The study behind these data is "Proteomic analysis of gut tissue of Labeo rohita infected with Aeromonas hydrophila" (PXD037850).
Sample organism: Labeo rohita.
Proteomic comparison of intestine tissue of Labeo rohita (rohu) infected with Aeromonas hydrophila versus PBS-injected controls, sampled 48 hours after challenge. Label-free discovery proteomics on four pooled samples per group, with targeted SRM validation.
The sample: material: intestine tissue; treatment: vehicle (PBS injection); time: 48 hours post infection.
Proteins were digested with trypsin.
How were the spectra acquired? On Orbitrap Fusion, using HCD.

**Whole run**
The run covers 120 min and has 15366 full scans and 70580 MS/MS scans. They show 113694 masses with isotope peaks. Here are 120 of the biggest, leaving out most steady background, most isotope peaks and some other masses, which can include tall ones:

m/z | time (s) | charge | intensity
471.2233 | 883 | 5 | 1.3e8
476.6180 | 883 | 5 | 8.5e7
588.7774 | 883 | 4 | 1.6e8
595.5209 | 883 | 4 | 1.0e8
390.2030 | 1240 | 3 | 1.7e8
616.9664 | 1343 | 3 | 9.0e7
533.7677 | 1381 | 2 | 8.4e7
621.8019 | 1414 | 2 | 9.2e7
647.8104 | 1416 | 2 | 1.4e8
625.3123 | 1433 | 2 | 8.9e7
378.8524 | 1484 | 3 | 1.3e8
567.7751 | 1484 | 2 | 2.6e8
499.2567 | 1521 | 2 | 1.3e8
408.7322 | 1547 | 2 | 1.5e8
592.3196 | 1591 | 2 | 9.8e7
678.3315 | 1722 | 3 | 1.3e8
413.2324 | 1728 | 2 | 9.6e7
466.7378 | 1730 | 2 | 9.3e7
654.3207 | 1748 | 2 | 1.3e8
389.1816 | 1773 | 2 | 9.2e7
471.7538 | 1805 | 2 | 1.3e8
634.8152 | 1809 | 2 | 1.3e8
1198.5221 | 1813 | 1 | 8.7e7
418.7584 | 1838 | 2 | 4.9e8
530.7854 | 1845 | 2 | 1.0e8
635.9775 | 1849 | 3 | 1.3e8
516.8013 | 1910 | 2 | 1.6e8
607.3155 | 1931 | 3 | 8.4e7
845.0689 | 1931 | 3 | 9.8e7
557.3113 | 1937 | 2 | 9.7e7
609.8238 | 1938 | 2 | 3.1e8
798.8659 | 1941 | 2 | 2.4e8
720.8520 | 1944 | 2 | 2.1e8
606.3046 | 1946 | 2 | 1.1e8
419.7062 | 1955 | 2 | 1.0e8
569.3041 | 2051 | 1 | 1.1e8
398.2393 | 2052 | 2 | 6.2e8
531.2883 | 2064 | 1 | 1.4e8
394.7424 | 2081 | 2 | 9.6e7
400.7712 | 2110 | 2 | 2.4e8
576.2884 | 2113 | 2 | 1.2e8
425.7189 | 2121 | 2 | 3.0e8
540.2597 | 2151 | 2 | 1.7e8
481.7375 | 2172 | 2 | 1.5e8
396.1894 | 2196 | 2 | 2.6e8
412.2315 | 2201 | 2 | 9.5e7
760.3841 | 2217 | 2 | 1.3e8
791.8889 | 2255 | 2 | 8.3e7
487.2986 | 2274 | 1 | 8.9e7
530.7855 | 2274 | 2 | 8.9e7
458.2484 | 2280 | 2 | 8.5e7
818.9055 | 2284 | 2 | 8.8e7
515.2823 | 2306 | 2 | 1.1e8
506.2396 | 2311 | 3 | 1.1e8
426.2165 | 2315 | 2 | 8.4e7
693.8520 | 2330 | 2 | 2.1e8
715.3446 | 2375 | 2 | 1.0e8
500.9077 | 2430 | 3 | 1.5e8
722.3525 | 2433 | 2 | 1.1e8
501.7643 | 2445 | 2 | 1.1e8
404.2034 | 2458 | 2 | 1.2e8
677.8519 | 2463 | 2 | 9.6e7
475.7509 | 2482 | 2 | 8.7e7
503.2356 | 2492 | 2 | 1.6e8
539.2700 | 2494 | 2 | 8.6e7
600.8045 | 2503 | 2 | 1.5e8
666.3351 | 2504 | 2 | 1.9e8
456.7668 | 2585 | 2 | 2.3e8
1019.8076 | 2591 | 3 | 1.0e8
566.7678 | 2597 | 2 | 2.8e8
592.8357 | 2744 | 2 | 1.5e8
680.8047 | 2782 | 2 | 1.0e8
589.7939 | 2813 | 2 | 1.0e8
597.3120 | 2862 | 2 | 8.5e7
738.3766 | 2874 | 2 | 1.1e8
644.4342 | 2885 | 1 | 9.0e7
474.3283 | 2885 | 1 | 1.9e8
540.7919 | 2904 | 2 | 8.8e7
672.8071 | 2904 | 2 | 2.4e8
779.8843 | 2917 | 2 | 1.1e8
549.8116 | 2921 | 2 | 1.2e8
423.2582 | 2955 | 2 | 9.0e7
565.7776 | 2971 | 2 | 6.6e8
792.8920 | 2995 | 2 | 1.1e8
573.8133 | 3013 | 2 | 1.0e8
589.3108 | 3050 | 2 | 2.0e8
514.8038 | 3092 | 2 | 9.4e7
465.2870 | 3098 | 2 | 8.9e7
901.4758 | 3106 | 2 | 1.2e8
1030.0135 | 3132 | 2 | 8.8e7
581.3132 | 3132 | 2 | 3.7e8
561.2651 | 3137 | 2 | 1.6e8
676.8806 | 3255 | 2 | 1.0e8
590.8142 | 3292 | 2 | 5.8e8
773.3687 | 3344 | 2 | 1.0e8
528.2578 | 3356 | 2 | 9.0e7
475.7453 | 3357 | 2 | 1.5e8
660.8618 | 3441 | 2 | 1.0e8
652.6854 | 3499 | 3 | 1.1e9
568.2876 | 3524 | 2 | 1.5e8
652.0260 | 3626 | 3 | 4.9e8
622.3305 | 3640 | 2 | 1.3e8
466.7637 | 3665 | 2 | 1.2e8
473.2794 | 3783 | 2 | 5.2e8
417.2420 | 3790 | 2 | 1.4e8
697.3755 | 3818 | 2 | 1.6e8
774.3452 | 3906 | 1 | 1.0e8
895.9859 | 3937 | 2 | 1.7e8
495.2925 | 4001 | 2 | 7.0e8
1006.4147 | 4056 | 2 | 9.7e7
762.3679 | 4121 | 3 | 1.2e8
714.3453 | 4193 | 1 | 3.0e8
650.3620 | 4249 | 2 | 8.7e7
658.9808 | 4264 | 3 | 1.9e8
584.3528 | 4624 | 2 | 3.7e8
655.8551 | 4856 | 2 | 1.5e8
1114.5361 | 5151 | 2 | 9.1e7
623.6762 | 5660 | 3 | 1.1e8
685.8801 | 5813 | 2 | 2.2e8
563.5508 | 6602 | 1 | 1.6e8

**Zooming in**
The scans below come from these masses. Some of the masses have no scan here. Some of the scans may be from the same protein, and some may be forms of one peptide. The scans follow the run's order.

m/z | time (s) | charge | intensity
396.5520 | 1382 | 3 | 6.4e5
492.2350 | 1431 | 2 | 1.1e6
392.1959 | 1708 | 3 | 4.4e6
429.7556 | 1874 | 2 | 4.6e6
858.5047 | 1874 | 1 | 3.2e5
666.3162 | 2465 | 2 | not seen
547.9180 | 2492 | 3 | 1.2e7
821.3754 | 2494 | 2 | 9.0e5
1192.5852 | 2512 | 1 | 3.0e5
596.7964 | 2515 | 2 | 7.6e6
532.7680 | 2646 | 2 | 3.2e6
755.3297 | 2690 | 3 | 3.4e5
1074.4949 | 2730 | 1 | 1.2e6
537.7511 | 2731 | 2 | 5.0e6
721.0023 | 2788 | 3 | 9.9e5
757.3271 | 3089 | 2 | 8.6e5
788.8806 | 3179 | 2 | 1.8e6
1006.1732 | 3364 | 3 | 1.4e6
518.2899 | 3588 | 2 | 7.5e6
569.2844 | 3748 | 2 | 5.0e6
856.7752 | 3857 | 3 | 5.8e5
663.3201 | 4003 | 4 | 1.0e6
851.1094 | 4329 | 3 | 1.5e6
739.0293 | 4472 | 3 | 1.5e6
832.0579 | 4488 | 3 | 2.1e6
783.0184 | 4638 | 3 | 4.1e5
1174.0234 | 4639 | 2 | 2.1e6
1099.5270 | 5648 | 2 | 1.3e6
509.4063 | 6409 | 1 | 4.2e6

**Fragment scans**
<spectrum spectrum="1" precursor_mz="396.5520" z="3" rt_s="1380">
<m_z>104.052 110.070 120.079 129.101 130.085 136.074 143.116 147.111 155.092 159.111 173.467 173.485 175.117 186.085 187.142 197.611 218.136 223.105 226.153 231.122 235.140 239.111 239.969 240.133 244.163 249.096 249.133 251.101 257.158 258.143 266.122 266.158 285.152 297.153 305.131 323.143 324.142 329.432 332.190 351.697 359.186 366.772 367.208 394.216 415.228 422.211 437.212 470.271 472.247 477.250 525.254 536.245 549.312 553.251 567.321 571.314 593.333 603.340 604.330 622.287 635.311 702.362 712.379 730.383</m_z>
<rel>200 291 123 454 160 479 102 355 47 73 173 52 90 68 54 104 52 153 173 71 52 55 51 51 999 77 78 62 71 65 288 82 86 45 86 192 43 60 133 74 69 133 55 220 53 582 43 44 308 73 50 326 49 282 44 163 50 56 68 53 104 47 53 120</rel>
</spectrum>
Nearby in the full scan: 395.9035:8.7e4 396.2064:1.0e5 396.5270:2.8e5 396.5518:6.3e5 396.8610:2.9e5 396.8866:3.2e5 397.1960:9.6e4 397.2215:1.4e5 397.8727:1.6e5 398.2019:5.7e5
Peaks accounted for: 244.163 = y2 | 136.074 = immonium Y | 129.101 = y1-18 | 147.111 = y1 | 110.070 = immonium H | 226.153 = y2-18 | 130.085 = y1-17 | 730.383 = b6 | 266.158 = b2 | 249.133 = b2-17 | 359.186 = y3 | 367.208 = b3 | 415.228 = b7(2+) | 549.312 = b5-18 | 567.321 = b5
Best match: KHTLSYVDPK
Estimated confidence: 99%
Alternatives: none found

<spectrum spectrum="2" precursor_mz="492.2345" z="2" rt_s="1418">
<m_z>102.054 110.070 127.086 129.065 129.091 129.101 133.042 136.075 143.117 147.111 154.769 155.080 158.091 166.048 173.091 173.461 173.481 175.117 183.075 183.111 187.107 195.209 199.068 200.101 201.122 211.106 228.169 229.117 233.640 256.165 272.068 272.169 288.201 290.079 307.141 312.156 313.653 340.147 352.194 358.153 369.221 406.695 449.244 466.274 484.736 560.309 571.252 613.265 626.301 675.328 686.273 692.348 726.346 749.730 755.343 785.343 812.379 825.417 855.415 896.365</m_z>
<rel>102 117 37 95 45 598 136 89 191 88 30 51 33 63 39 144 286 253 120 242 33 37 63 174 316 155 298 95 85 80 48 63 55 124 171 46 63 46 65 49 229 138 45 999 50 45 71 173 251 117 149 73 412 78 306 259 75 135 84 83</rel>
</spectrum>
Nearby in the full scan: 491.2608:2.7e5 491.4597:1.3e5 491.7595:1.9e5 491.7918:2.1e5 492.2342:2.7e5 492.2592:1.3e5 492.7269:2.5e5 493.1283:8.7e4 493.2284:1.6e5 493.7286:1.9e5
Peaks accounted for: 466.274 = y4 | 201.122 = a2 | 755.343 = y6 | 175.117 = y1 | 626.301 = y5 | 369.221 = y3 | 211.106 = b2-18 | 133.042 = immonium C(cam) | 102.054 = a1 | 229.117 = b2 | 233.640 = y4(2+) | 352.194 = y3-17 | 272.169 = y2 | 313.653 = y5(2+) | 358.153 = b3 | 340.147 = b3-18 | 449.244 = y4-17 | 158.091 = y1-17
Best match: EVEC(+57.02)PPPR
Estimated confidence: 99%
Alternatives: none found

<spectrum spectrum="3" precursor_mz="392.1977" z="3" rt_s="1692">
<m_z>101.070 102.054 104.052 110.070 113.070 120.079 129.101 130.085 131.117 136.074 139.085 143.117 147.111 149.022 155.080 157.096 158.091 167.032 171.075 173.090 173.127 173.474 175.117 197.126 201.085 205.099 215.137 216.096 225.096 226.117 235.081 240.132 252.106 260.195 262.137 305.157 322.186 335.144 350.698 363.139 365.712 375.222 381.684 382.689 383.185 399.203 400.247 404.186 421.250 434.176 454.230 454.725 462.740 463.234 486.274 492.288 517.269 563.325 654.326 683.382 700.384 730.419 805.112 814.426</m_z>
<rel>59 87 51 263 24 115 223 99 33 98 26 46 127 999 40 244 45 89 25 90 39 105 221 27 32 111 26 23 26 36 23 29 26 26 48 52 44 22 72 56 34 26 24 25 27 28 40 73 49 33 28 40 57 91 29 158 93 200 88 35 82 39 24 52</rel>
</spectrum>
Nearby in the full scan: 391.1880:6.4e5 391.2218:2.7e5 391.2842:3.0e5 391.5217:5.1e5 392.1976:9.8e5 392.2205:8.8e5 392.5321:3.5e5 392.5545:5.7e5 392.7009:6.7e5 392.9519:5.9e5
Peaks accounted for: 110.070 = immonium H | 175.117 = y1 | 563.325 = y5 | 492.288 = y4 | 120.079 = immonium F | 205.099 = a2 | 463.234 = y8-17(2+) | 700.384 = y6 | 350.698 = y6(2+) | 101.070 = immonium Q | 814.426 = y7 | 305.157 = y2-17 | 104.052 = immonium M | 421.250 = y3 | 158.091 = y1-17 | 322.186 = y2 | 399.203 = y7-17(2+)
Best match: TMQNHAAVFR
Estimated confidence: 99%
Alternatives: none found

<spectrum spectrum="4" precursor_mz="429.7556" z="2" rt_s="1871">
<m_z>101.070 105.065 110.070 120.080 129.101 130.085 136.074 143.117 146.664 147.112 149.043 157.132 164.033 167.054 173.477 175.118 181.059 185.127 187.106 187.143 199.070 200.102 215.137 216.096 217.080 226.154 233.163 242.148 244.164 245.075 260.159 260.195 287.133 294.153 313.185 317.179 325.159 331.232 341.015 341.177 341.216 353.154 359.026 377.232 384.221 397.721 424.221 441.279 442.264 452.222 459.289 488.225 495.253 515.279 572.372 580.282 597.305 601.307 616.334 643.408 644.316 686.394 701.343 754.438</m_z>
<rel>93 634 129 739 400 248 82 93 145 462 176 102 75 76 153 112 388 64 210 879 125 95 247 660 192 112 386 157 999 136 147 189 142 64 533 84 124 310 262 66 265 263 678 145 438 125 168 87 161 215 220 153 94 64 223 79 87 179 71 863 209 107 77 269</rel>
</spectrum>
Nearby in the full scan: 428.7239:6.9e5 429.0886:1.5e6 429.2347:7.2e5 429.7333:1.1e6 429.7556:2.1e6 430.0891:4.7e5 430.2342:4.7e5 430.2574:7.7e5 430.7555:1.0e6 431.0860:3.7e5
Peaks accounted for: 643.408 = y6 | 216.096 = b2 | 313.185 = int(QAI) | 147.112 = y1 | 384.221 = int(AIQA) | 129.101 = y1-18 | 331.232 = y3 | 754.438 = y7-17 | 130.085 = y1-17 | 572.372 = y5 | 459.289 = y4 | 260.195 = y2 | 442.264 = y4-17 | 287.133 = b3 | 199.070 = b2-17 | 101.070 = immonium Q | 441.279 = y4-18
Best match: SQAIQALK
Estimated confidence: 99%
Alternatives: none found

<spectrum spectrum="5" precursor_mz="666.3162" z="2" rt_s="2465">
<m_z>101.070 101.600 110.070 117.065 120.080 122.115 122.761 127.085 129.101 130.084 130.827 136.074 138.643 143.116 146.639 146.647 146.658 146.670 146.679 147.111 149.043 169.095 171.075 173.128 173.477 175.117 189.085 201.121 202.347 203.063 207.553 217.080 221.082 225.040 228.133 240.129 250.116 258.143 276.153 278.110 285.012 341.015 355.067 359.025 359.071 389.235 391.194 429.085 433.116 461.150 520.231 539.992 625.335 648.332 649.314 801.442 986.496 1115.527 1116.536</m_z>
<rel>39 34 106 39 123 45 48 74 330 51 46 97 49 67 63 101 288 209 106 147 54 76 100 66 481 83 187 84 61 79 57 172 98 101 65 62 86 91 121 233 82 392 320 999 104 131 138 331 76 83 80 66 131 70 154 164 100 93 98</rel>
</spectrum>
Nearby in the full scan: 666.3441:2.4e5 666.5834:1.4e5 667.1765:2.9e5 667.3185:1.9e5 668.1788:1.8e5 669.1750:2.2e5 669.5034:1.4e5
Peaks accounted for: 129.101 = y1-18 | 189.085 = a2 | 217.080 = b2 | 147.111 = y1 | 625.335 = y5 | 120.080 = immonium F | 110.070 = immonium H | 986.496 = y8 | 1116.536 = y9+i | 1115.527 = y9 | 461.150 = b4 | 130.084 = y1-17
Best match: SEEDFVHINNK
Estimated confidence: 90%
Alternatives: none found

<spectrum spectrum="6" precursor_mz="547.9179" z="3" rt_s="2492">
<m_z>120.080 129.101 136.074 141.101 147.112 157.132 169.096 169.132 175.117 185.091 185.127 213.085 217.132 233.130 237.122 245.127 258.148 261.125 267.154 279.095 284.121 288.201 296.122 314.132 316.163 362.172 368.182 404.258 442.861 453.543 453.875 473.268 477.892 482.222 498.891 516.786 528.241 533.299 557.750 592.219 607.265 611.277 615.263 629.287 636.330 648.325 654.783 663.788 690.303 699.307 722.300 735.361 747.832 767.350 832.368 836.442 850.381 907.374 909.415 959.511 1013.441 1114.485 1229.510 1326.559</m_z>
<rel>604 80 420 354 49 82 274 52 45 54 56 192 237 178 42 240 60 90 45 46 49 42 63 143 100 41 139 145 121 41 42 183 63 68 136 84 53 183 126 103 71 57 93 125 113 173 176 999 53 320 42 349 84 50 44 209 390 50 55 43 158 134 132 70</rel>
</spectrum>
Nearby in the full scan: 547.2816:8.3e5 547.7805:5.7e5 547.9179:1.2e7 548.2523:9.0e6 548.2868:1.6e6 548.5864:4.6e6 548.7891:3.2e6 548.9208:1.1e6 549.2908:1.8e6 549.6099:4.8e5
Peaks accounted for: 663.788 = y11(2+) | 120.080 = immonium F | 136.074 = immonium Y | 850.381 = y7 | 141.101 = int(PA-28) | 735.361 = y6 | 699.307 = y12(2+) | 169.096 = int(PA) | 245.127 = b2 | 217.132 = a2 | 213.085 = int(PD) | 533.299 = y4 | 654.783 = y11-18(2+) | 648.325 = y5 | 1013.441 = y8 | 404.258 = y3 | 314.132 = int(PDT) | 368.182 = y6(2+) | 498.891 = y13(3+) | 1114.485 = y9 | 1229.510 = y10 | 557.750 = y9(2+) | 629.287 = b6 | 442.861 = y11(3+) | 592.219 = int(PDTYD) | 316.163 = b3 | 615.263 = y10(2+) | 747.832 = y13(2+) | 129.101 = y1-18 | 1326.559 = y11 | 482.222 = int(PAPDT) | 296.122 = int(PDT-18) | 258.148 = y4-18(2+) | 611.277 = b6-18 | 185.091 = int(PD-28) | 528.241 = b5 | 690.303 = y12-18(2+) | 907.374 = b8 | 147.112 = y1 | 284.121 = int(APD) | 279.095 = int(YD) | 267.154 = y4(2+) | 832.368 = y7-18
Best match: FPAPDTYDSDETRK
Estimated confidence: 99%
Alternatives: none found
Probably mixed in: M(+15.99)LTVYPQTK [z=2] - 261.125 = b2 | 362.172 = b3 | 473.268 = y4 | 636.330 = y5 | 836.442 = y7

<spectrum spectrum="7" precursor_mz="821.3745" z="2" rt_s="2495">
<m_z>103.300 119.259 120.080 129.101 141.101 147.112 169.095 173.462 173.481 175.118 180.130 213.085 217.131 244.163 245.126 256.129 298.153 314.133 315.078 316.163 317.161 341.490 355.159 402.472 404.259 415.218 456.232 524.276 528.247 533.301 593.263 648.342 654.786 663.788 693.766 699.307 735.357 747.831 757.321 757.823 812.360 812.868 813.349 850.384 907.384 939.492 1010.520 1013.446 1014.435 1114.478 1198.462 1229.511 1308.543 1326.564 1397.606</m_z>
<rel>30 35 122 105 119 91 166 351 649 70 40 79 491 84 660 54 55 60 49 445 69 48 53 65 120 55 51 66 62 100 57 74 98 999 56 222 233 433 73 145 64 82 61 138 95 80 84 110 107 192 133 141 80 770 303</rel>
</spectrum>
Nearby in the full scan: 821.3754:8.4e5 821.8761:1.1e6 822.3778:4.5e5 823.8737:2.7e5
Same neutral mass as scan 6, in a different charge state and at about the same time. The peaks in common include scan 6's y6, y7, y8, y10, y11, y11(2+), y12(2+) and y13(2+).
Peaks accounted for: 663.788 = y11(2+) | 1326.564 = y11 | 245.126 = b2 | 217.131 = a2 | 316.163 = b3 | 747.831 = y13(2+) | 1397.606 = y12 | 735.357 = y6 | 699.307 = y12(2+) | 169.095 = int(PA) | 1229.511 = y10 | 850.384 = y7 | 120.080 = immonium F | 404.259 = y3 | 141.101 = int(PA-28) | 1013.446 = y8 | 129.101 = y1-18 | 533.301 = y4 | 654.786 = y11-18(2+) | 907.384 = b8 | 147.112 = y1 | 812.868 = precursor-18(2+)+i | 213.085 = int(PD) | 812.360 = precursor-18(2+) | 528.247 = b5 | 314.133 = int(PDT) | 298.153 = b3-18
Best match: FPAPDTYDSDETRK
Estimated confidence: 99%
Alternatives: none found

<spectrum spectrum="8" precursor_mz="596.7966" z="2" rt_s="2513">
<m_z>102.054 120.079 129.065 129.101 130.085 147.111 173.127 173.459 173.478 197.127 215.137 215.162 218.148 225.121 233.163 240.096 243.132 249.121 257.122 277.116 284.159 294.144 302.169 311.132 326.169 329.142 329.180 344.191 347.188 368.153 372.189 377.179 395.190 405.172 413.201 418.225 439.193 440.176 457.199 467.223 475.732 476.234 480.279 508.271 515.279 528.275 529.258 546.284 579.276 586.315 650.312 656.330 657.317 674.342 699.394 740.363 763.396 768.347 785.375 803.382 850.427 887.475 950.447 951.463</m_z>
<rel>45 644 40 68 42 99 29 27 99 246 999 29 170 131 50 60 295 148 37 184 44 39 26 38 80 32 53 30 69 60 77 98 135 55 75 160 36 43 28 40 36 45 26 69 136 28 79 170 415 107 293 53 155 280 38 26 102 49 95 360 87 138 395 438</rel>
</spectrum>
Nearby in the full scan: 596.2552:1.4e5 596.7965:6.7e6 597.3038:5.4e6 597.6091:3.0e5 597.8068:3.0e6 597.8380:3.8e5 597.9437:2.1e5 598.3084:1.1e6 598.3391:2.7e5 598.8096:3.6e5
Peaks accounted for: 215.137 = a2 | 120.079 = immonium F | 950.447 = y8 | 803.382 = y7 | 243.132 = b2 | 674.342 = y6 | 277.116 = int(FE) | 546.284 = y5 | 218.148 = y2 | 418.225 = y4 | 657.317 = y6-17 | 249.121 = int(FE-28) | 225.121 = b2-18 | 147.111 = y1 | 785.375 = y7-18 | 529.258 = y5-17 | 372.189 = b3-18 | 347.188 = y3 | 129.101 = y1-18 | 405.172 = int(FEQ) | 329.180 = y3-18 | 656.330 = y6-18 | 102.054 = a1 | 130.085 = y1-17 | 311.132 = int(QAE-18) | 257.122 = int(QQ) | 475.732 = y8(2+) | 329.142 = int(QAE) | 457.199 = int(EQQA) | 528.275 = y5-18
Best match: ELFEQQAEAK
Estimated confidence: 99%
Alternatives: none found
Probably mixed in: EITSLAPSTM(+15.99)K [z=2] - 294.144 = y2 | 395.190 = y3 | 579.276 = y5 | 650.312 = y6 | 763.396 = y7 | 850.427 = y8

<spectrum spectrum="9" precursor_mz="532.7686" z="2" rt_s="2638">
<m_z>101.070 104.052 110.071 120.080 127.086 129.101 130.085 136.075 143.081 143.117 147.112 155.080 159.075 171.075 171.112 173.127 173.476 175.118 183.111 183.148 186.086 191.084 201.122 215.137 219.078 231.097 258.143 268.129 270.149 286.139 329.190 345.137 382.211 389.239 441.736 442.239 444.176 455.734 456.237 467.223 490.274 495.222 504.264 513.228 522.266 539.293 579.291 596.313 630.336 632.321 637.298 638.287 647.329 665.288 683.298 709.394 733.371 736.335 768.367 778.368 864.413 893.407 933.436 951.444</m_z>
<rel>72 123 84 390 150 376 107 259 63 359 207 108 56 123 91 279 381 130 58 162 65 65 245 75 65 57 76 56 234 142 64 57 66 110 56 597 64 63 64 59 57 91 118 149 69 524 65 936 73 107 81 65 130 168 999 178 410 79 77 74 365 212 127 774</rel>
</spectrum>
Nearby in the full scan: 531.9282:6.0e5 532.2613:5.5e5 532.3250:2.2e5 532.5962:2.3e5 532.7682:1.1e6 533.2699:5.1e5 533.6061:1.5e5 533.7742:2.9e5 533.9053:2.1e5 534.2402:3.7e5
Peaks accounted for: 951.444 = y8 | 733.371 = y6 | 129.101 = y1-18 | 864.413 = y7 | 173.127 = a2 | 201.122 = b2 | 147.112 = y1 | 933.436 = y8-18 | 104.052 = immonium M | 504.264 = y4 | 389.239 = y3 | 130.085 = y1-17 | 632.321 = y5 | 258.143 = y2-18 | 101.070 = immonium Q | 467.223 = y8-18(2+) | 183.111 = b2-18 | 345.137 = int(TQD)
Best match: ISMTQDLEK
Estimated confidence: 99%
Alternatives: none found

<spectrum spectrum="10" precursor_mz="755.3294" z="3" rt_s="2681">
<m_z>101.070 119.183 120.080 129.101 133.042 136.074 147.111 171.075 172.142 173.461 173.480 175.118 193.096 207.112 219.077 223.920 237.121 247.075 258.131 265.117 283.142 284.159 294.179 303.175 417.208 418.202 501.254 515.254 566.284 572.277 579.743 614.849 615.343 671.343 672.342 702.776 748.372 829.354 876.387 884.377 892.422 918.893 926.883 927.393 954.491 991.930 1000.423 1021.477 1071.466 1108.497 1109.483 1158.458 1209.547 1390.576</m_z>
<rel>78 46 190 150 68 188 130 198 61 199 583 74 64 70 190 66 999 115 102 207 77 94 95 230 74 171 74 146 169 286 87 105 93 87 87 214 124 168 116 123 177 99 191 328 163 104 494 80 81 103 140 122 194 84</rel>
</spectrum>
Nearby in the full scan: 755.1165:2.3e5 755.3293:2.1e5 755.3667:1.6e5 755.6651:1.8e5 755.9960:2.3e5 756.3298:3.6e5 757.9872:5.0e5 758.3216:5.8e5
Peaks accounted for: 237.121 = a2 | 1000.423 = y19(2+) | 265.117 = b2 | 1209.547 = y12 | 120.080 = immonium F | 136.074 = immonium Y | 748.372 = y7 | 1108.497 = y11 | 175.118 = y1 | 133.042 = immonium C(cam)
Best match: TYFSC(+57.02)TSAHTSTGDGNAMVTR
Estimated confidence: 90%
Alternatives: none found

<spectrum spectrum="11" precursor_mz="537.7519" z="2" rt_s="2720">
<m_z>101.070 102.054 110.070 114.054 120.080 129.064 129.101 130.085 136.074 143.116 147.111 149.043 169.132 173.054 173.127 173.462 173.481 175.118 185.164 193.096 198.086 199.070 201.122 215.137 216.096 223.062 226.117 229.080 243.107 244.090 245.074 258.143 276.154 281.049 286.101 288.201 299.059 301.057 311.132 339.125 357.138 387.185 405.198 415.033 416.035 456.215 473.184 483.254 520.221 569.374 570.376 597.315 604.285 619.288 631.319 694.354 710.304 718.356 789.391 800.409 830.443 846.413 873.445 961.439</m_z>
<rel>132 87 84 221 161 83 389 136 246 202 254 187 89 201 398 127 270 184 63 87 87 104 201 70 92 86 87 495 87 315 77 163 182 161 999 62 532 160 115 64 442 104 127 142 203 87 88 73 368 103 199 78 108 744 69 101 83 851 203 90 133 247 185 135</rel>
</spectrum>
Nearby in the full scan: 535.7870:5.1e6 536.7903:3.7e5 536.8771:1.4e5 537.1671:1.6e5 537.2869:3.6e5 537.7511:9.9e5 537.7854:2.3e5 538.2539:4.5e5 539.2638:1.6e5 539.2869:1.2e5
Peaks accounted for: 286.101 = b3 | 718.356 = y6 | 619.288 = y5 | 229.080 = b2 | 357.138 = b4 | 129.101 = y1-18 | 520.221 = y4 | 244.090 = int(DGA) | 147.111 = y1 | 846.413 = y8 | 114.054 = b1 | 789.391 = y7 | 173.054 = int(DG) | 276.154 = y2 | 258.143 = y2-18 | 130.085 = y1-17 | 961.439 = y9 | 101.070 = int(GA-28) | 405.198 = y3 | 387.185 = y3-18 | 473.184 = int(VDEE) | 102.054 = immonium E | 129.064 = int(GA) | 245.074 = int(DE) | 339.125 = b4-18
Best match: (+42.01)-ADGAVVDEEK
Estimated confidence: 99%
Alternatives: none found

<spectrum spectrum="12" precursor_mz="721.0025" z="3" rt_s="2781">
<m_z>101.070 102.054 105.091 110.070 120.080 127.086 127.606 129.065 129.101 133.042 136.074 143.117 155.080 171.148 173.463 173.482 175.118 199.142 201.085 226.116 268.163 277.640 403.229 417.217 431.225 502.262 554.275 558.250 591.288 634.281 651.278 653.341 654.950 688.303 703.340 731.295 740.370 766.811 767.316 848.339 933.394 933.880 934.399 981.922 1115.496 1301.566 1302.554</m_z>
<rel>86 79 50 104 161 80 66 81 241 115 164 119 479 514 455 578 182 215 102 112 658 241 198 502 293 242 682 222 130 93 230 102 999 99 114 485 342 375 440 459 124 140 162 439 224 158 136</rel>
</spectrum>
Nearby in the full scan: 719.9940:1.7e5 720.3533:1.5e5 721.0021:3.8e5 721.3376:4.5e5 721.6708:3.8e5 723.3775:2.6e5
Peaks accounted for: 654.950 = y19(3+) | 554.275 = y5 | 268.163 = int(PGL) | 171.148 = a2 | 417.217 = y4 | 731.295 = y14(2+) | 155.080 = int(PG) | 848.339 = y16(2+) | 767.316 = y15(2+)+i | 981.922 = y19(2+) | 766.811 = y15(2+) | 740.370 = y7 | 431.225 = int(PGLY) | 502.262 = int(PGLYA) | 277.640 = y5(2+) | 651.278 = y13(2+) | 1115.496 = y11 | 558.250 = y11(2+) | 199.142 = b2 | 175.118 = y1 | 136.074 = immonium Y | 1301.566 = y13 | 933.394 = y18(2+) | 133.042 = immonium C(cam) | 110.070 = immonium H | 653.341 = y6 | 101.070 = int(GA-28) | 129.065 = int(GA) | 127.086 = int(PG-28) | 102.054 = immonium E
Best match: VVPGLYAC(+57.02)GESGC(+57.02)ASVHGANR
Estimated confidence: 99%
Alternatives: none found

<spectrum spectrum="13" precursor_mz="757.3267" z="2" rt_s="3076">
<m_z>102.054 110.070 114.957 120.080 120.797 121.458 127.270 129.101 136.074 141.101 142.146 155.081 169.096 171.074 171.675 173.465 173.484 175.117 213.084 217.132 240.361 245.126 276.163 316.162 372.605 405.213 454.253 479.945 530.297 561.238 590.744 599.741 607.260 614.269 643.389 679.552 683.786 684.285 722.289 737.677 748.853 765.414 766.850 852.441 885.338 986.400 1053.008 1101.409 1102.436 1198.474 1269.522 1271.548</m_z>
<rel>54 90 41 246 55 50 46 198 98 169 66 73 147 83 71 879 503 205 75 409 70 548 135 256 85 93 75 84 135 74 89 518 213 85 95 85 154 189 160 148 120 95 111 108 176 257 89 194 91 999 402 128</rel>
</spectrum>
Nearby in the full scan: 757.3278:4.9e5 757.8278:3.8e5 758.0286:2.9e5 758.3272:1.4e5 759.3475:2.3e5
Relative to scan 6, this peptide measures about 128.09 Da lighter. Recurring here: scan 6's b2 and b3. Shifted by that mass: scan 6's y3 to 276.163 (y2 here), y4 to 405.213 (y3 here), y6 to 607.260 (y5 here), y7 to 722.289 (y6 here), y8 to 885.338 (y7 here).
Peaks accounted for: 1198.474 = y10 | 245.126 = b2 | 599.741 = y10(2+) | 217.132 = a2 | 1269.522 = y11 | 986.400 = y8 | 316.162 = b3 | 120.080 = immonium F | 607.260 = y5 | 175.117 = y1 | 1101.409 = y9 | 684.285 = y12(2+)+i | 885.338 = y7 | 141.101 = int(PA-28) | 722.289 = y6 | 683.786 = y12(2+) | 169.096 = int(PA) | 276.163 = y2 | 136.074 = immonium Y | 405.213 = y3 | 590.744 = y10-18(2+) | 213.084 = int(PD) | 102.054 = immonium E
Best match: FPAPDTYDSDETR
Estimated confidence: 99%
Alternatives: none found

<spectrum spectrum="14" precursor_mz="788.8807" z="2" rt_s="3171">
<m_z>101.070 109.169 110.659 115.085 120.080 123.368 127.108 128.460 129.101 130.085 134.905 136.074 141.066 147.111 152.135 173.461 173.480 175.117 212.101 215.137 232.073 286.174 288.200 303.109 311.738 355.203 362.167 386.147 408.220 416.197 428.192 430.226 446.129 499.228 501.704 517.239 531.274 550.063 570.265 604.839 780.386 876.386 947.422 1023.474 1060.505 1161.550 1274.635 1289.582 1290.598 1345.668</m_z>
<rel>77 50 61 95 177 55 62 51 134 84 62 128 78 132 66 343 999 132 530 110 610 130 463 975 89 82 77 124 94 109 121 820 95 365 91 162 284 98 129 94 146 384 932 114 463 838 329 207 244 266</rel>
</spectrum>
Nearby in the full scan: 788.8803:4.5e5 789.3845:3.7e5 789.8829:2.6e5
Peaks accounted for: 303.109 = b3 | 947.422 = y9 | 1161.550 = y11 | 430.226 = y4 | 232.073 = b2 | 1060.505 = y10 | 876.386 = y8 | 499.228 = b5-18 | 1274.635 = y12 | 531.274 = y5 | 1345.668 = y13 | 517.239 = b5 | 129.101 = y1-18 | 147.111 = y1 | 286.174 = int(ALT) | 215.137 = int(LT) | 416.197 = b4 | 130.085 = y1-17
Best match: AC(+57.02)ALTIAETDTPGEK
Estimated confidence: 99%
Alternatives: none found

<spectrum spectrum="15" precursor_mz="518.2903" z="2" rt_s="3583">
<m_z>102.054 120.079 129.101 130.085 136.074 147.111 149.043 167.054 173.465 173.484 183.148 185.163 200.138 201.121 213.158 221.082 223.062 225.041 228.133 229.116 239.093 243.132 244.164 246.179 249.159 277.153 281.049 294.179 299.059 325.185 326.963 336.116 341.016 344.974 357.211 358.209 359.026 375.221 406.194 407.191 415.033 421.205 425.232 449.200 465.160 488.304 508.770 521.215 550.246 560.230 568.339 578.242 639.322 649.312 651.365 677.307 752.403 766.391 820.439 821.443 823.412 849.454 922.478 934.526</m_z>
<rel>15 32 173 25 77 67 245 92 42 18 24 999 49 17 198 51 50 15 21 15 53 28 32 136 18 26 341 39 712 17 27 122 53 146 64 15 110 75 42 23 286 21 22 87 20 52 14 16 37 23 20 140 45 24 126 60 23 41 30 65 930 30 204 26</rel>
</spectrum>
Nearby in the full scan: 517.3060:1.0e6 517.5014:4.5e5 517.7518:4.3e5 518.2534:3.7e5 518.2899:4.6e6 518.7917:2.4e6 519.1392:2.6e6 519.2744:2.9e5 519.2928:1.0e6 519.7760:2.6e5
Peaks accounted for: 185.163 = a2 | 823.412 = y7 | 922.478 = y8 | 213.158 = b2 | 129.101 = y1-18 | 246.179 = y2 | 651.365 = y5 | 336.116 = int(GDY) | 449.200 = int(GDYL) | 136.074 = immonium Y | 375.221 = y3 | 147.111 = y1 | 357.211 = y3-18 | 488.304 = y4 | 406.194 = int(YLE) | 766.391 = y6 | 243.132 = int(LE) | 277.153 = int(YL) | 130.085 = y1-17 | 249.159 = int(YL-28) | 201.121 = int(EV-28) | 521.215 = int(DYLE) | 102.054 = immonium E | 229.116 = int(EV)
Best match: LVGDYLEVK
Estimated confidence: 99%
Alternatives: none found

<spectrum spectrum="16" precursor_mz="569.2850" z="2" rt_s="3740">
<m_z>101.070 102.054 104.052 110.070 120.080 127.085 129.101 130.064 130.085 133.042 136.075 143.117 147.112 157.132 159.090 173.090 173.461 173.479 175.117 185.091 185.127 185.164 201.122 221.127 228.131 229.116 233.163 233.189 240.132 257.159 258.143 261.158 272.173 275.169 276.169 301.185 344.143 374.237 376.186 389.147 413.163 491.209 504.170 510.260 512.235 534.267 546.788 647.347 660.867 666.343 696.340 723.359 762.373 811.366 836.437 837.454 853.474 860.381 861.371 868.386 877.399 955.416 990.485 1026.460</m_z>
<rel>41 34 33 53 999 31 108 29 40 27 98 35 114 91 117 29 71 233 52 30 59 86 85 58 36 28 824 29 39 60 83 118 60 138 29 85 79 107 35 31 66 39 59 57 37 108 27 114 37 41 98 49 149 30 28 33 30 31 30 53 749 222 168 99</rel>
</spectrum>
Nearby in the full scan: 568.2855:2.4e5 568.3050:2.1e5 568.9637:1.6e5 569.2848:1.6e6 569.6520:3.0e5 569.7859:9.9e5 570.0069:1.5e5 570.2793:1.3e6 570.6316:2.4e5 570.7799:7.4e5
Peaks accounted for: 120.080 = immonium F | 233.163 = a2 | 877.399 = y7 | 990.485 = y8 | 762.373 = y6 | 275.169 = y2 | 261.158 = b2 | 147.112 = y1 | 647.347 = y5 | 534.267 = y4 | 129.101 = y1-18 | 374.237 = y3 | 201.122 = int(LD-28) | 258.143 = y2-17 | 344.143 = int(LDD) | 257.159 = y2-18 | 504.170 = int(DDLC(+57.02)) | 101.070 = immonium Q | 130.085 = y1-17 | 491.209 = b4 | 228.131 = int(VQ) | 376.186 = b3 | 389.147 = int(DLC(+57.02)) | 860.381 = y7-17 | 229.116 = int(LD) | 133.042 = immonium C(cam)
Best match: FLDDLC(+57.02)VQK
Estimated confidence: 99%
Alternatives: none found
Probably mixed in: LASGDWFTSR [z=2] - 175.117 = y1 | 185.127 = b2 | 510.260 = y4 | 696.340 = y5 | 811.366 = y6 | 868.386 = y7 | 955.416 = y8 | 1026.460 = y9

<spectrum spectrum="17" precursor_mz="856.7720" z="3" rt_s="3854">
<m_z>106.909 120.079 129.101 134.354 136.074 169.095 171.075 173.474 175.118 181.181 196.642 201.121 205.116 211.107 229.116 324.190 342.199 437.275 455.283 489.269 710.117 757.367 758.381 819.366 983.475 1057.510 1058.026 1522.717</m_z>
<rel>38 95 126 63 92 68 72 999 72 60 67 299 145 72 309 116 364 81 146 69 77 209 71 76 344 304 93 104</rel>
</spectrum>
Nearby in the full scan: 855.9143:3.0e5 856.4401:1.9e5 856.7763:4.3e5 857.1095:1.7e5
Peaks accounted for: 342.199 = b3 | 983.475 = y19(2+) | 229.116 = b2 | 201.121 = a2 | 757.367 = y8 | 455.283 = b4 | 205.116 = y2 | 324.190 = b3-18 | 1522.717 = y15 | 120.079 = immonium F | 437.275 = b4-18 | 211.107 = b2-18 | 169.095 = int(PA)
Best match: EVLLFPAM(+15.99)KPEENKPAPPAEGTSV with an M+1 precursor
Estimated confidence: 40%
Alternatives: EVLLFP(+15.99)AMKPEENKPAPPAEGTSV with an M+1 precursor 30%; EVLLFPAMKP(+15.99)EENKPAPPAEGTSV with an M+1 precursor 5%; EVLLFPAMKPEENKP(+15.99)APPAEGTSV with an M+1 precursor 5%
The fragments leave the site open.

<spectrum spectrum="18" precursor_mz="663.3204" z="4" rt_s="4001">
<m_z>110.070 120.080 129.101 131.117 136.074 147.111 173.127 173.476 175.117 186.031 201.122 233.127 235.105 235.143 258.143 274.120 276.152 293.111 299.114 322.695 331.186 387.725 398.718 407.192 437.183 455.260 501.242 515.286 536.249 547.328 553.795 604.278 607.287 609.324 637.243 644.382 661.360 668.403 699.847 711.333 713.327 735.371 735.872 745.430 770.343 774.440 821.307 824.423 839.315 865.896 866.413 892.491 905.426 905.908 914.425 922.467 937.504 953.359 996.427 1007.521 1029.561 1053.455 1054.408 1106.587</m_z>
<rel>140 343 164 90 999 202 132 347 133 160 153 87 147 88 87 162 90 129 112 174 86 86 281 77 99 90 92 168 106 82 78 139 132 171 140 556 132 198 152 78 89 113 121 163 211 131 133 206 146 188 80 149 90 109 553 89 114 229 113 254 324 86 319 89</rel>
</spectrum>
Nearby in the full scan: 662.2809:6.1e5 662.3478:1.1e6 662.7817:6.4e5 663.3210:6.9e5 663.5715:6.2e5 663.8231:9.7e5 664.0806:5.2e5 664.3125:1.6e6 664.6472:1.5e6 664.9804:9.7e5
Peaks accounted for: 136.074 = immonium Y | 644.382 = y5 | 120.080 = immonium F | 1007.521 = y8 | 770.343 = b7 | 322.695 = y5(2+) | 745.430 = y6 | 201.122 = b2 | 699.847 = y11(2+) | 892.491 = y7 | 235.105 = int(AY) | 110.070 = immonium H | 175.117 = y1 | 173.127 = a2 | 293.111 = int(YE) | 735.872 = y12(2+)+i | 996.427 = b9 | 735.371 = y12(2+) | 501.242 = b4 | 713.327 = b6 | 1106.587 = y9 | 1053.455 = b10 | 547.328 = y4 | 553.795 = y9(2+)
Best match: VTYHPDGPEGQAYEVDFTPPFKR
Estimated confidence: 99%
Alternatives: none found

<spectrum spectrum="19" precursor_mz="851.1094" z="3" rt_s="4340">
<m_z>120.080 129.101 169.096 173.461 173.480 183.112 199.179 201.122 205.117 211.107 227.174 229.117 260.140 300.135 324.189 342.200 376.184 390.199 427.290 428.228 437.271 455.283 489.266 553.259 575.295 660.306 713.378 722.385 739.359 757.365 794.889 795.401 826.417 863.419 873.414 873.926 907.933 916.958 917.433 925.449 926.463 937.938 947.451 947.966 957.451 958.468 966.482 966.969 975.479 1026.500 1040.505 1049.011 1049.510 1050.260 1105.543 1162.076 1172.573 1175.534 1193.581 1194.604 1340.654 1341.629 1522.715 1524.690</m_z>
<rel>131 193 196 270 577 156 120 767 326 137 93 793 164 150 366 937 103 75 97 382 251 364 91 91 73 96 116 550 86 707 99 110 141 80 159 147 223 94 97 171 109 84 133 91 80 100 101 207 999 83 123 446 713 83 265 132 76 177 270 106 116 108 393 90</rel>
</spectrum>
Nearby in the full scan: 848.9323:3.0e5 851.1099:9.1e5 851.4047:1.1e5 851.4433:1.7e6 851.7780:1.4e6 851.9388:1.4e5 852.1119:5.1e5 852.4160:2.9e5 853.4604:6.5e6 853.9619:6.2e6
Peaks accounted for: 975.479 = y19(2+) | 342.200 = b3 | 229.117 = b2 | 201.122 = a2 | 1049.510 = y20(2+)+i | 757.365 = y8 | 1049.011 = y20(2+) | 1522.715 = y15 | 428.228 = int(PAMK) | 324.189 = b3-18 | 455.283 = b4 | 205.117 = y2 | 1105.543 = y21(2+) | 437.271 = b4-18 | 966.969 = y19-17(2+) | 169.096 = int(PA) | 925.449 = y10 | 260.140 = int(MK) | 300.135 = int(PAM) | 211.107 = b2-18 | 120.080 = immonium F | 1040.505 = y20-17(2+) | 199.179 = int(LL-28) | 427.290 = a4 | 227.174 = int(LL) | 553.259 = int(PPAEGT) | 739.359 = y8-18 | 575.295 = y12-18(2+)
Best match: EVLLFPAMKPEENKPAPPAEGTSV
Estimated confidence: 90%
Alternatives: none found

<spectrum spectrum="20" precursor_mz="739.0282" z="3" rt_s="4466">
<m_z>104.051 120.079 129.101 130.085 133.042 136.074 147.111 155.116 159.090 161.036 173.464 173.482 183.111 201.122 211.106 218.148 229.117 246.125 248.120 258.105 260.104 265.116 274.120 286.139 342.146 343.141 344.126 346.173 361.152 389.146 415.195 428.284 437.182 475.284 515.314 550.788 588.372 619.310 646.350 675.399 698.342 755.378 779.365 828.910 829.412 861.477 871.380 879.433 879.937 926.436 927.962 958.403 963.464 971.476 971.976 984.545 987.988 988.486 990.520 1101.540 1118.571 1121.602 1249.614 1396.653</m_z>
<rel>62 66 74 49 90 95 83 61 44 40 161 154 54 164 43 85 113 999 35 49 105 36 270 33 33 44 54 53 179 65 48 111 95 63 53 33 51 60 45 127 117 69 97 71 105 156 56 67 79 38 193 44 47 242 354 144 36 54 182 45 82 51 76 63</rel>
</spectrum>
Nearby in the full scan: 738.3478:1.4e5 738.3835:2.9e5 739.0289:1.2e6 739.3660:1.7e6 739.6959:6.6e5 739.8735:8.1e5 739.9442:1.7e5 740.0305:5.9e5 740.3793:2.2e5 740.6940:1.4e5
Peaks accounted for: 246.125 = a2 | 971.976 = y17(2+)+i | 274.120 = b2 | 971.476 = y17(2+) | 927.962 = y16(2+) | 361.152 = b3 | 201.122 = y2-17 | 984.545 = y9 | 428.284 = y4 | 829.412 = y14(2+)+i | 133.042 = a1 | 218.148 = y2 | 147.111 = y1 | 879.937 = y15(2+)+i | 129.101 = y1-18 | 828.910 = y14(2+) | 755.378 = y13(2+) | 879.433 = y15(2+) | 120.079 = immonium F | 389.146 = int(IC(+57.02)D) | 1396.653 = y12 | 104.051 = immonium M | 515.314 = y5 | 346.173 = int(PTF) | 1121.602 = y10 | 130.085 = y1-17 | 646.350 = y6 | 343.141 = b3-18 | 286.139 = int(SPT)
Best match: C(+57.02)ISPTFIC(+57.02)DHPQIMSPLAK
Estimated confidence: 99%
Alternatives: none found
Probably mixed in: EVMQEWSLTNIK [z=2] - 229.117 = b2 | 475.284 = y4 | 675.399 = y6 | 861.477 = y7 | 990.520 = y8 | 1118.571 = y9 | 1249.614 = y10

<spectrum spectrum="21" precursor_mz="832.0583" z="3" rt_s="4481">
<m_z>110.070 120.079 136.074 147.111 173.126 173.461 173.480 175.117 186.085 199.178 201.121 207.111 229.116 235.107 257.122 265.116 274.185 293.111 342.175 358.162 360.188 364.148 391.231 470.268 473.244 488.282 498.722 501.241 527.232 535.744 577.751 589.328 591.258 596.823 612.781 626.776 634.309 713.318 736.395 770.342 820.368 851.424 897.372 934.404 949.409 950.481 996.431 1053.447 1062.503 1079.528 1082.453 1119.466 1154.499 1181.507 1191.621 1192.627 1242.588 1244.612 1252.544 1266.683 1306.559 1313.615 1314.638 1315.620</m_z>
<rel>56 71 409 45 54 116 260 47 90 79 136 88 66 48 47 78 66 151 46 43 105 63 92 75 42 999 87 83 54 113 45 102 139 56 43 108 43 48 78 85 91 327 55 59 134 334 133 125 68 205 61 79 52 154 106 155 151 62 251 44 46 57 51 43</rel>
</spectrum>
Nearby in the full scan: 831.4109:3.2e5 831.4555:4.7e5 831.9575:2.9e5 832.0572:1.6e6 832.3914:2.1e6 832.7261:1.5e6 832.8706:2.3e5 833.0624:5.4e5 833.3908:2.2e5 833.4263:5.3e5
Relative to scan 18, this peptide measures about 156.10 Da lighter. The peaks in common include scan 18's b2, b4, b6, b7, b9 and b10. Shifted by that mass: that scan's y4 to 391.231 (y3 here), y5 to 488.282 (y4 here), y6 to 589.328 (y5 here), y7 to 736.395 (y6 here), y8 to 851.424 (y7 here).
Peaks accounted for: 488.282 = y4 | 136.074 = immonium Y | 950.481 = y8 | 851.424 = y7 | 1252.544 = b12 | 1079.528 = y9 | 1181.507 = b11 | 293.111 = int(YE) | 1242.588 = y10 | 591.258 = b11(2+) | 201.121 = b2 | 996.431 = b9 | 1053.447 = b10 | 626.776 = b12(2+) | 360.188 = y6-17(2+) | 589.328 = y5 | 391.231 = y3 | 186.085 = int(GQ) | 207.111 = int(AY-28) | 498.722 = b9(2+) | 770.342 = b7 | 501.241 = b4 | 736.395 = y6 | 265.116 = int(TY) | 470.268 = y4-18 | 120.079 = immonium F | 1062.503 = y9-17 | 364.148 = int(AYE) | 1313.615 = y11 | 110.070 = immonium H | 527.232 = b10(2+) | 173.126 = a2 | 713.318 = b6 | 235.107 = int(AY) | 257.122 = int(GQA) | 342.175 = int(PPF) | 147.111 = y1 | 473.244 = a4
Best match: VTYHPDGPEGQAYEVDFTPPFK
Estimated confidence: 99%
Alternatives: none found
Probably mixed in: DLEEDIEADTSGDVR [z=2] - 175.117 = y1 | 229.116 = b2 | 274.185 = y2 | 634.309 = y6 | 820.368 = y8 | 949.409 = y9 | 1306.559 = y12

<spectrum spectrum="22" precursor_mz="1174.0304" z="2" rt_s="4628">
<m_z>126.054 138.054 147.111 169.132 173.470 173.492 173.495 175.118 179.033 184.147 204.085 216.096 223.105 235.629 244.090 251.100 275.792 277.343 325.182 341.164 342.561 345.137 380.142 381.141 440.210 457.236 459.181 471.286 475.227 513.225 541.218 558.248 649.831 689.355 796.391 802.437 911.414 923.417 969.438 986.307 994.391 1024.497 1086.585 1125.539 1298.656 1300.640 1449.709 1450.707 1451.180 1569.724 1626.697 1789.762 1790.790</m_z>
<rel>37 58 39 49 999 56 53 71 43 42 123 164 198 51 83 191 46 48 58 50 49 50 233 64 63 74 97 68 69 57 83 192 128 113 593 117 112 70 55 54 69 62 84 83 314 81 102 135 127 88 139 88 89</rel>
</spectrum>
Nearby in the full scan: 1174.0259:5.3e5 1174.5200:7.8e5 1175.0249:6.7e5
Peaks accounted for: 796.391 = y6 | 558.248 = b5 | 216.096 = b2 | 1626.697 = y14 | 911.414 = y7 | 459.181 = b4 | 1789.762 = y15 | 1569.724 = y13 | 244.090 = int(GAD) | 541.218 = b5-17 | 1125.539 = y9 | 457.236 = y3 | 440.210 = y3-17 | 1024.497 = y8 | 345.137 = b3 | 147.111 = y1
Best match: SQENVYGADEETLDPNQYFK
Estimated confidence: 90%
Alternatives: none found

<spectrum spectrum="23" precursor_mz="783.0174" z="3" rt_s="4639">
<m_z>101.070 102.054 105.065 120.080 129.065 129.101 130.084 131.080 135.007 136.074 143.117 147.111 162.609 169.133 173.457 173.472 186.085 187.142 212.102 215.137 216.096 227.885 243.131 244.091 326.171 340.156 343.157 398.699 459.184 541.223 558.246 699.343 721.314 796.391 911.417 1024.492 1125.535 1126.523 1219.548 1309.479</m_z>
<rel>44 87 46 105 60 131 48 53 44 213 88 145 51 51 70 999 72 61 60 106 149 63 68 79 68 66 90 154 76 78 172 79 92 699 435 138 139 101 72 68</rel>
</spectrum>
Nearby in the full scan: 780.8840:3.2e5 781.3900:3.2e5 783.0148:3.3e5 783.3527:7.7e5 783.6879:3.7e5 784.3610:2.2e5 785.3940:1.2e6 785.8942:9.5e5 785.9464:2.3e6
The same neutral mass as scan 22, at another charge and at about the same time. Recurring here: scan 22's b2, b4, b5, y1, y6, y7, y8 and y9.
Peaks accounted for: 796.391 = y6 | 911.417 = y7 | 136.074 = immonium Y | 558.246 = b5 | 398.699 = y6(2+) | 216.096 = b2 | 147.111 = y1 | 1125.535 = y9 | 1024.492 = y8 | 129.101 = y1-18 | 215.137 = int(TL) | 120.080 = immonium F | 721.314 = b6 | 343.157 = int(ENV) | 102.054 = immonium E | 699.343 = y5 | 244.091 = int(EN) | 541.223 = b5-17 | 459.184 = b4 | 340.156 = int(PNQ) | 187.142 = int(TL-28) | 212.102 = int(PN) | 129.065 = int(GA) | 130.084 = y1-17 | 101.070 = immonium Q
Best match: SQENVYGADEETLDPNQYFK
Estimated confidence: 99%
Alternatives: none found

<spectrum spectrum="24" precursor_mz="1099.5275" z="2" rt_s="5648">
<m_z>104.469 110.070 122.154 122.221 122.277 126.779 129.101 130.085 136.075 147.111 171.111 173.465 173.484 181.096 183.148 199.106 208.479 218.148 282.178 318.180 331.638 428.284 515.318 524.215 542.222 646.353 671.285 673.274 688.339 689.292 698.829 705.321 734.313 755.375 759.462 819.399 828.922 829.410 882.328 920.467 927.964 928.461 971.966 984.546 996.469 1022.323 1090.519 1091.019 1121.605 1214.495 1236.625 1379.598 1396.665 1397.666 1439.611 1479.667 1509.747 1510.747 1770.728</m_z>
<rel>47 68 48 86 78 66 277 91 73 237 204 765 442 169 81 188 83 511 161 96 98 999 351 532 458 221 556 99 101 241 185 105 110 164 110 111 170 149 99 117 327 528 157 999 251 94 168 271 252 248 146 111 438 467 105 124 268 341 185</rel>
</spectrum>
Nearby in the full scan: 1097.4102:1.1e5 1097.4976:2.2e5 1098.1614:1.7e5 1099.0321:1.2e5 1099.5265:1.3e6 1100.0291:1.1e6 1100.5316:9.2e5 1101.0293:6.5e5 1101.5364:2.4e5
Relative to scan 20, this peptide measures about 17.02 Da lighter. The peaks in common include that scan's y5, y6, y9, y10, y12, y13(2+), y14(2+) and y16(2+).
Peaks accounted for: 428.284 = y4 | 984.546 = y9 | 671.285 = b6-18 | 524.215 = b5-18 | 928.461 = y16(2+)+i | 218.148 = y2 | 1397.666 = y12+i | 542.222 = b5 | 1396.665 = y12 | 515.318 = y5 | 1510.747 = y13+i | 927.964 = y16(2+) | 129.101 = y1-18 | 1091.019 = precursor-17(2+) | 1509.747 = y13 | 1121.605 = y10 | 1214.495 = b10 | 689.292 = b6 | 147.111 = y1 | 646.353 = y6 | 171.111 = int(PT-28) | 199.106 = int(PT) | 698.829 = y12(2+) | 1770.728 = b15 | 828.922 = y14(2+) | 181.096 = int(PT-18) | 1090.519 = precursor-18(2+) | 755.375 = y13(2+) | 282.178 = int(PLA) | 1236.625 = y11 | 734.313 = int(PTFIC(+57.02)D) | 1439.611 = b12 | 130.085 = y1-17 | 110.070 = immonium H
Best match: C(+39.99)ISPTFIC(+57.02)DHPQIMSPLAK
Estimated confidence: 70%
Alternatives: none found

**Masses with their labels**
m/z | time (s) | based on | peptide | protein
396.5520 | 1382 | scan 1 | KHTLSYVDPK | Succinate dehydrogenase [ubiquinone] flavoprotein subunit, mitochondrial (A0ABQ8LRC4)
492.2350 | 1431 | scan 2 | EVEC(+57.02)PPPR | Lysine--tRNA ligase (A0ABQ8MH29)
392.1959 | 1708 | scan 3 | TMQNHAAVFR | Succinate dehydrogenase [ubiquinone] flavoprotein subunit, mitochondrial (A0ABQ8LRC4)
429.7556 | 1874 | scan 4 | SQAIQALK | Lysine--tRNA ligase (A0ABQ8MH29)
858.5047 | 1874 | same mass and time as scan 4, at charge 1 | SQAIQALK | Lysine--tRNA ligase (A0ABQ8MH29)
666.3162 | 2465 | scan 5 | SEEDFVHINNK | Lysine--tRNA ligase (A0ABQ8MH29)
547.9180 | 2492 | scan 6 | FPAPDTYDSDETRK | Lysine--tRNA ligase (A0ABQ8MH29)
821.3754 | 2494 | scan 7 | FPAPDTYDSDETRK | Lysine--tRNA ligase (A0ABQ8MH29)
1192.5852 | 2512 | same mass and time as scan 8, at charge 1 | ELFEQQAEAK | Lysine--tRNA ligase (A0ABQ8MH29)
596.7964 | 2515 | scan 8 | ELFEQQAEAK | Lysine--tRNA ligase (A0ABQ8MH29)
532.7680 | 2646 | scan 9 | ISMTQDLEK | Lysine--tRNA ligase (A0ABQ8MH29)
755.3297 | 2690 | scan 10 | TYFSC(+57.02)TSAHTSTGDGNAMVTR | Succinate dehydrogenase [ubiquinone] flavoprotein subunit, mitochondrial (A0ABQ8LRC4)
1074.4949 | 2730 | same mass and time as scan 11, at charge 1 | (+42.01)-ADGAVVDEEK | Lysine--tRNA ligase (A0ABQ8MH29)
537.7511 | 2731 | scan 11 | (+42.01)-ADGAVVDEEK | Lysine--tRNA ligase (A0ABQ8MH29)
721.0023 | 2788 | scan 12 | VVPGLYAC(+57.02)GESGC(+57.02)ASVHGANR | Succinate dehydrogenase [ubiquinone] flavoprotein subunit, mitochondrial (A0ABQ8LRC4)
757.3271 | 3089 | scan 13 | FPAPDTYDSDETR | Lysine--tRNA ligase (A0ABQ8MH29)
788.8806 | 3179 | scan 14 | AC(+57.02)ALTIAETDTPGEK | Succinate dehydrogenase [ubiquinone] flavoprotein subunit, mitochondrial (A0ABQ8LRC4)
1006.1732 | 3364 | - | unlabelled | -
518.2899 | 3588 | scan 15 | LVGDYLEVK | Lysine--tRNA ligase (A0ABQ8MH29)
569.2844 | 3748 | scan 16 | FLDDLC(+57.02)VQK | Lysine--tRNA ligase (A0ABQ8MH29)
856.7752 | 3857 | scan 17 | EVLLFPAM(+15.99)KPEENKPAPPAEGTSV with an M+1 precursor (site uncertain) | Lysine--tRNA ligase (A0ABQ8MH29)
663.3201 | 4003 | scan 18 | VTYHPDGPEGQAYEVDFTPPFKR | Lysine--tRNA ligase (A0ABQ8MH29)
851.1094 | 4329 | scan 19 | EVLLFPAMKPEENKPAPPAEGTSV | Lysine--tRNA ligase (A0ABQ8MH29)
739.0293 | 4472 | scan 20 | C(+57.02)ISPTFIC(+57.02)DHPQIMSPLAK | Lysine--tRNA ligase (A0ABQ8MH29)
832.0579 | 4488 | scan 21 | VTYHPDGPEGQAYEVDFTPPFK | Lysine--tRNA ligase (A0ABQ8MH29)
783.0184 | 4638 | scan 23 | SQENVYGADEETLDPNQYFK | Lysine--tRNA ligase (A0ABQ8MH29)
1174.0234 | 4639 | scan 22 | SQENVYGADEETLDPNQYFK | Lysine--tRNA ligase (A0ABQ8MH29)
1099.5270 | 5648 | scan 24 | C(+39.99)ISPTFIC(+57.02)DHPQIMSPLAK (uncertain) | Lysine--tRNA ligase (A0ABQ8MH29), if the peptide is right
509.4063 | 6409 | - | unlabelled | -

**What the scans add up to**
- Scans 1, 3, 10, 12 and 14: 5 peptides of Succinate dehydrogenase [ubiquinone] flavoprotein subunit, mitochondrial (H4Q32_006577, A0ABQ8LRC4). These scans cover residues 260-280, 429-449, 464-478, 516-525 and 622-631 of its 662 residues.
- Scans 2, 4, 5, 6, 7, 8, 9, 11, 13, 15, 16, 17, 18, 19, 20, 21, 22 and 23: 15 peptides of Lysine--tRNA ligase (H4Q32_000966, A0ABQ8MH29). These scans cover residues 2-11, 82-101, 104-111, 188-198, 394-425, 431-461, 470-497, 533-542 and 589-612 of its 612 residues. Scan 24 may belong here too.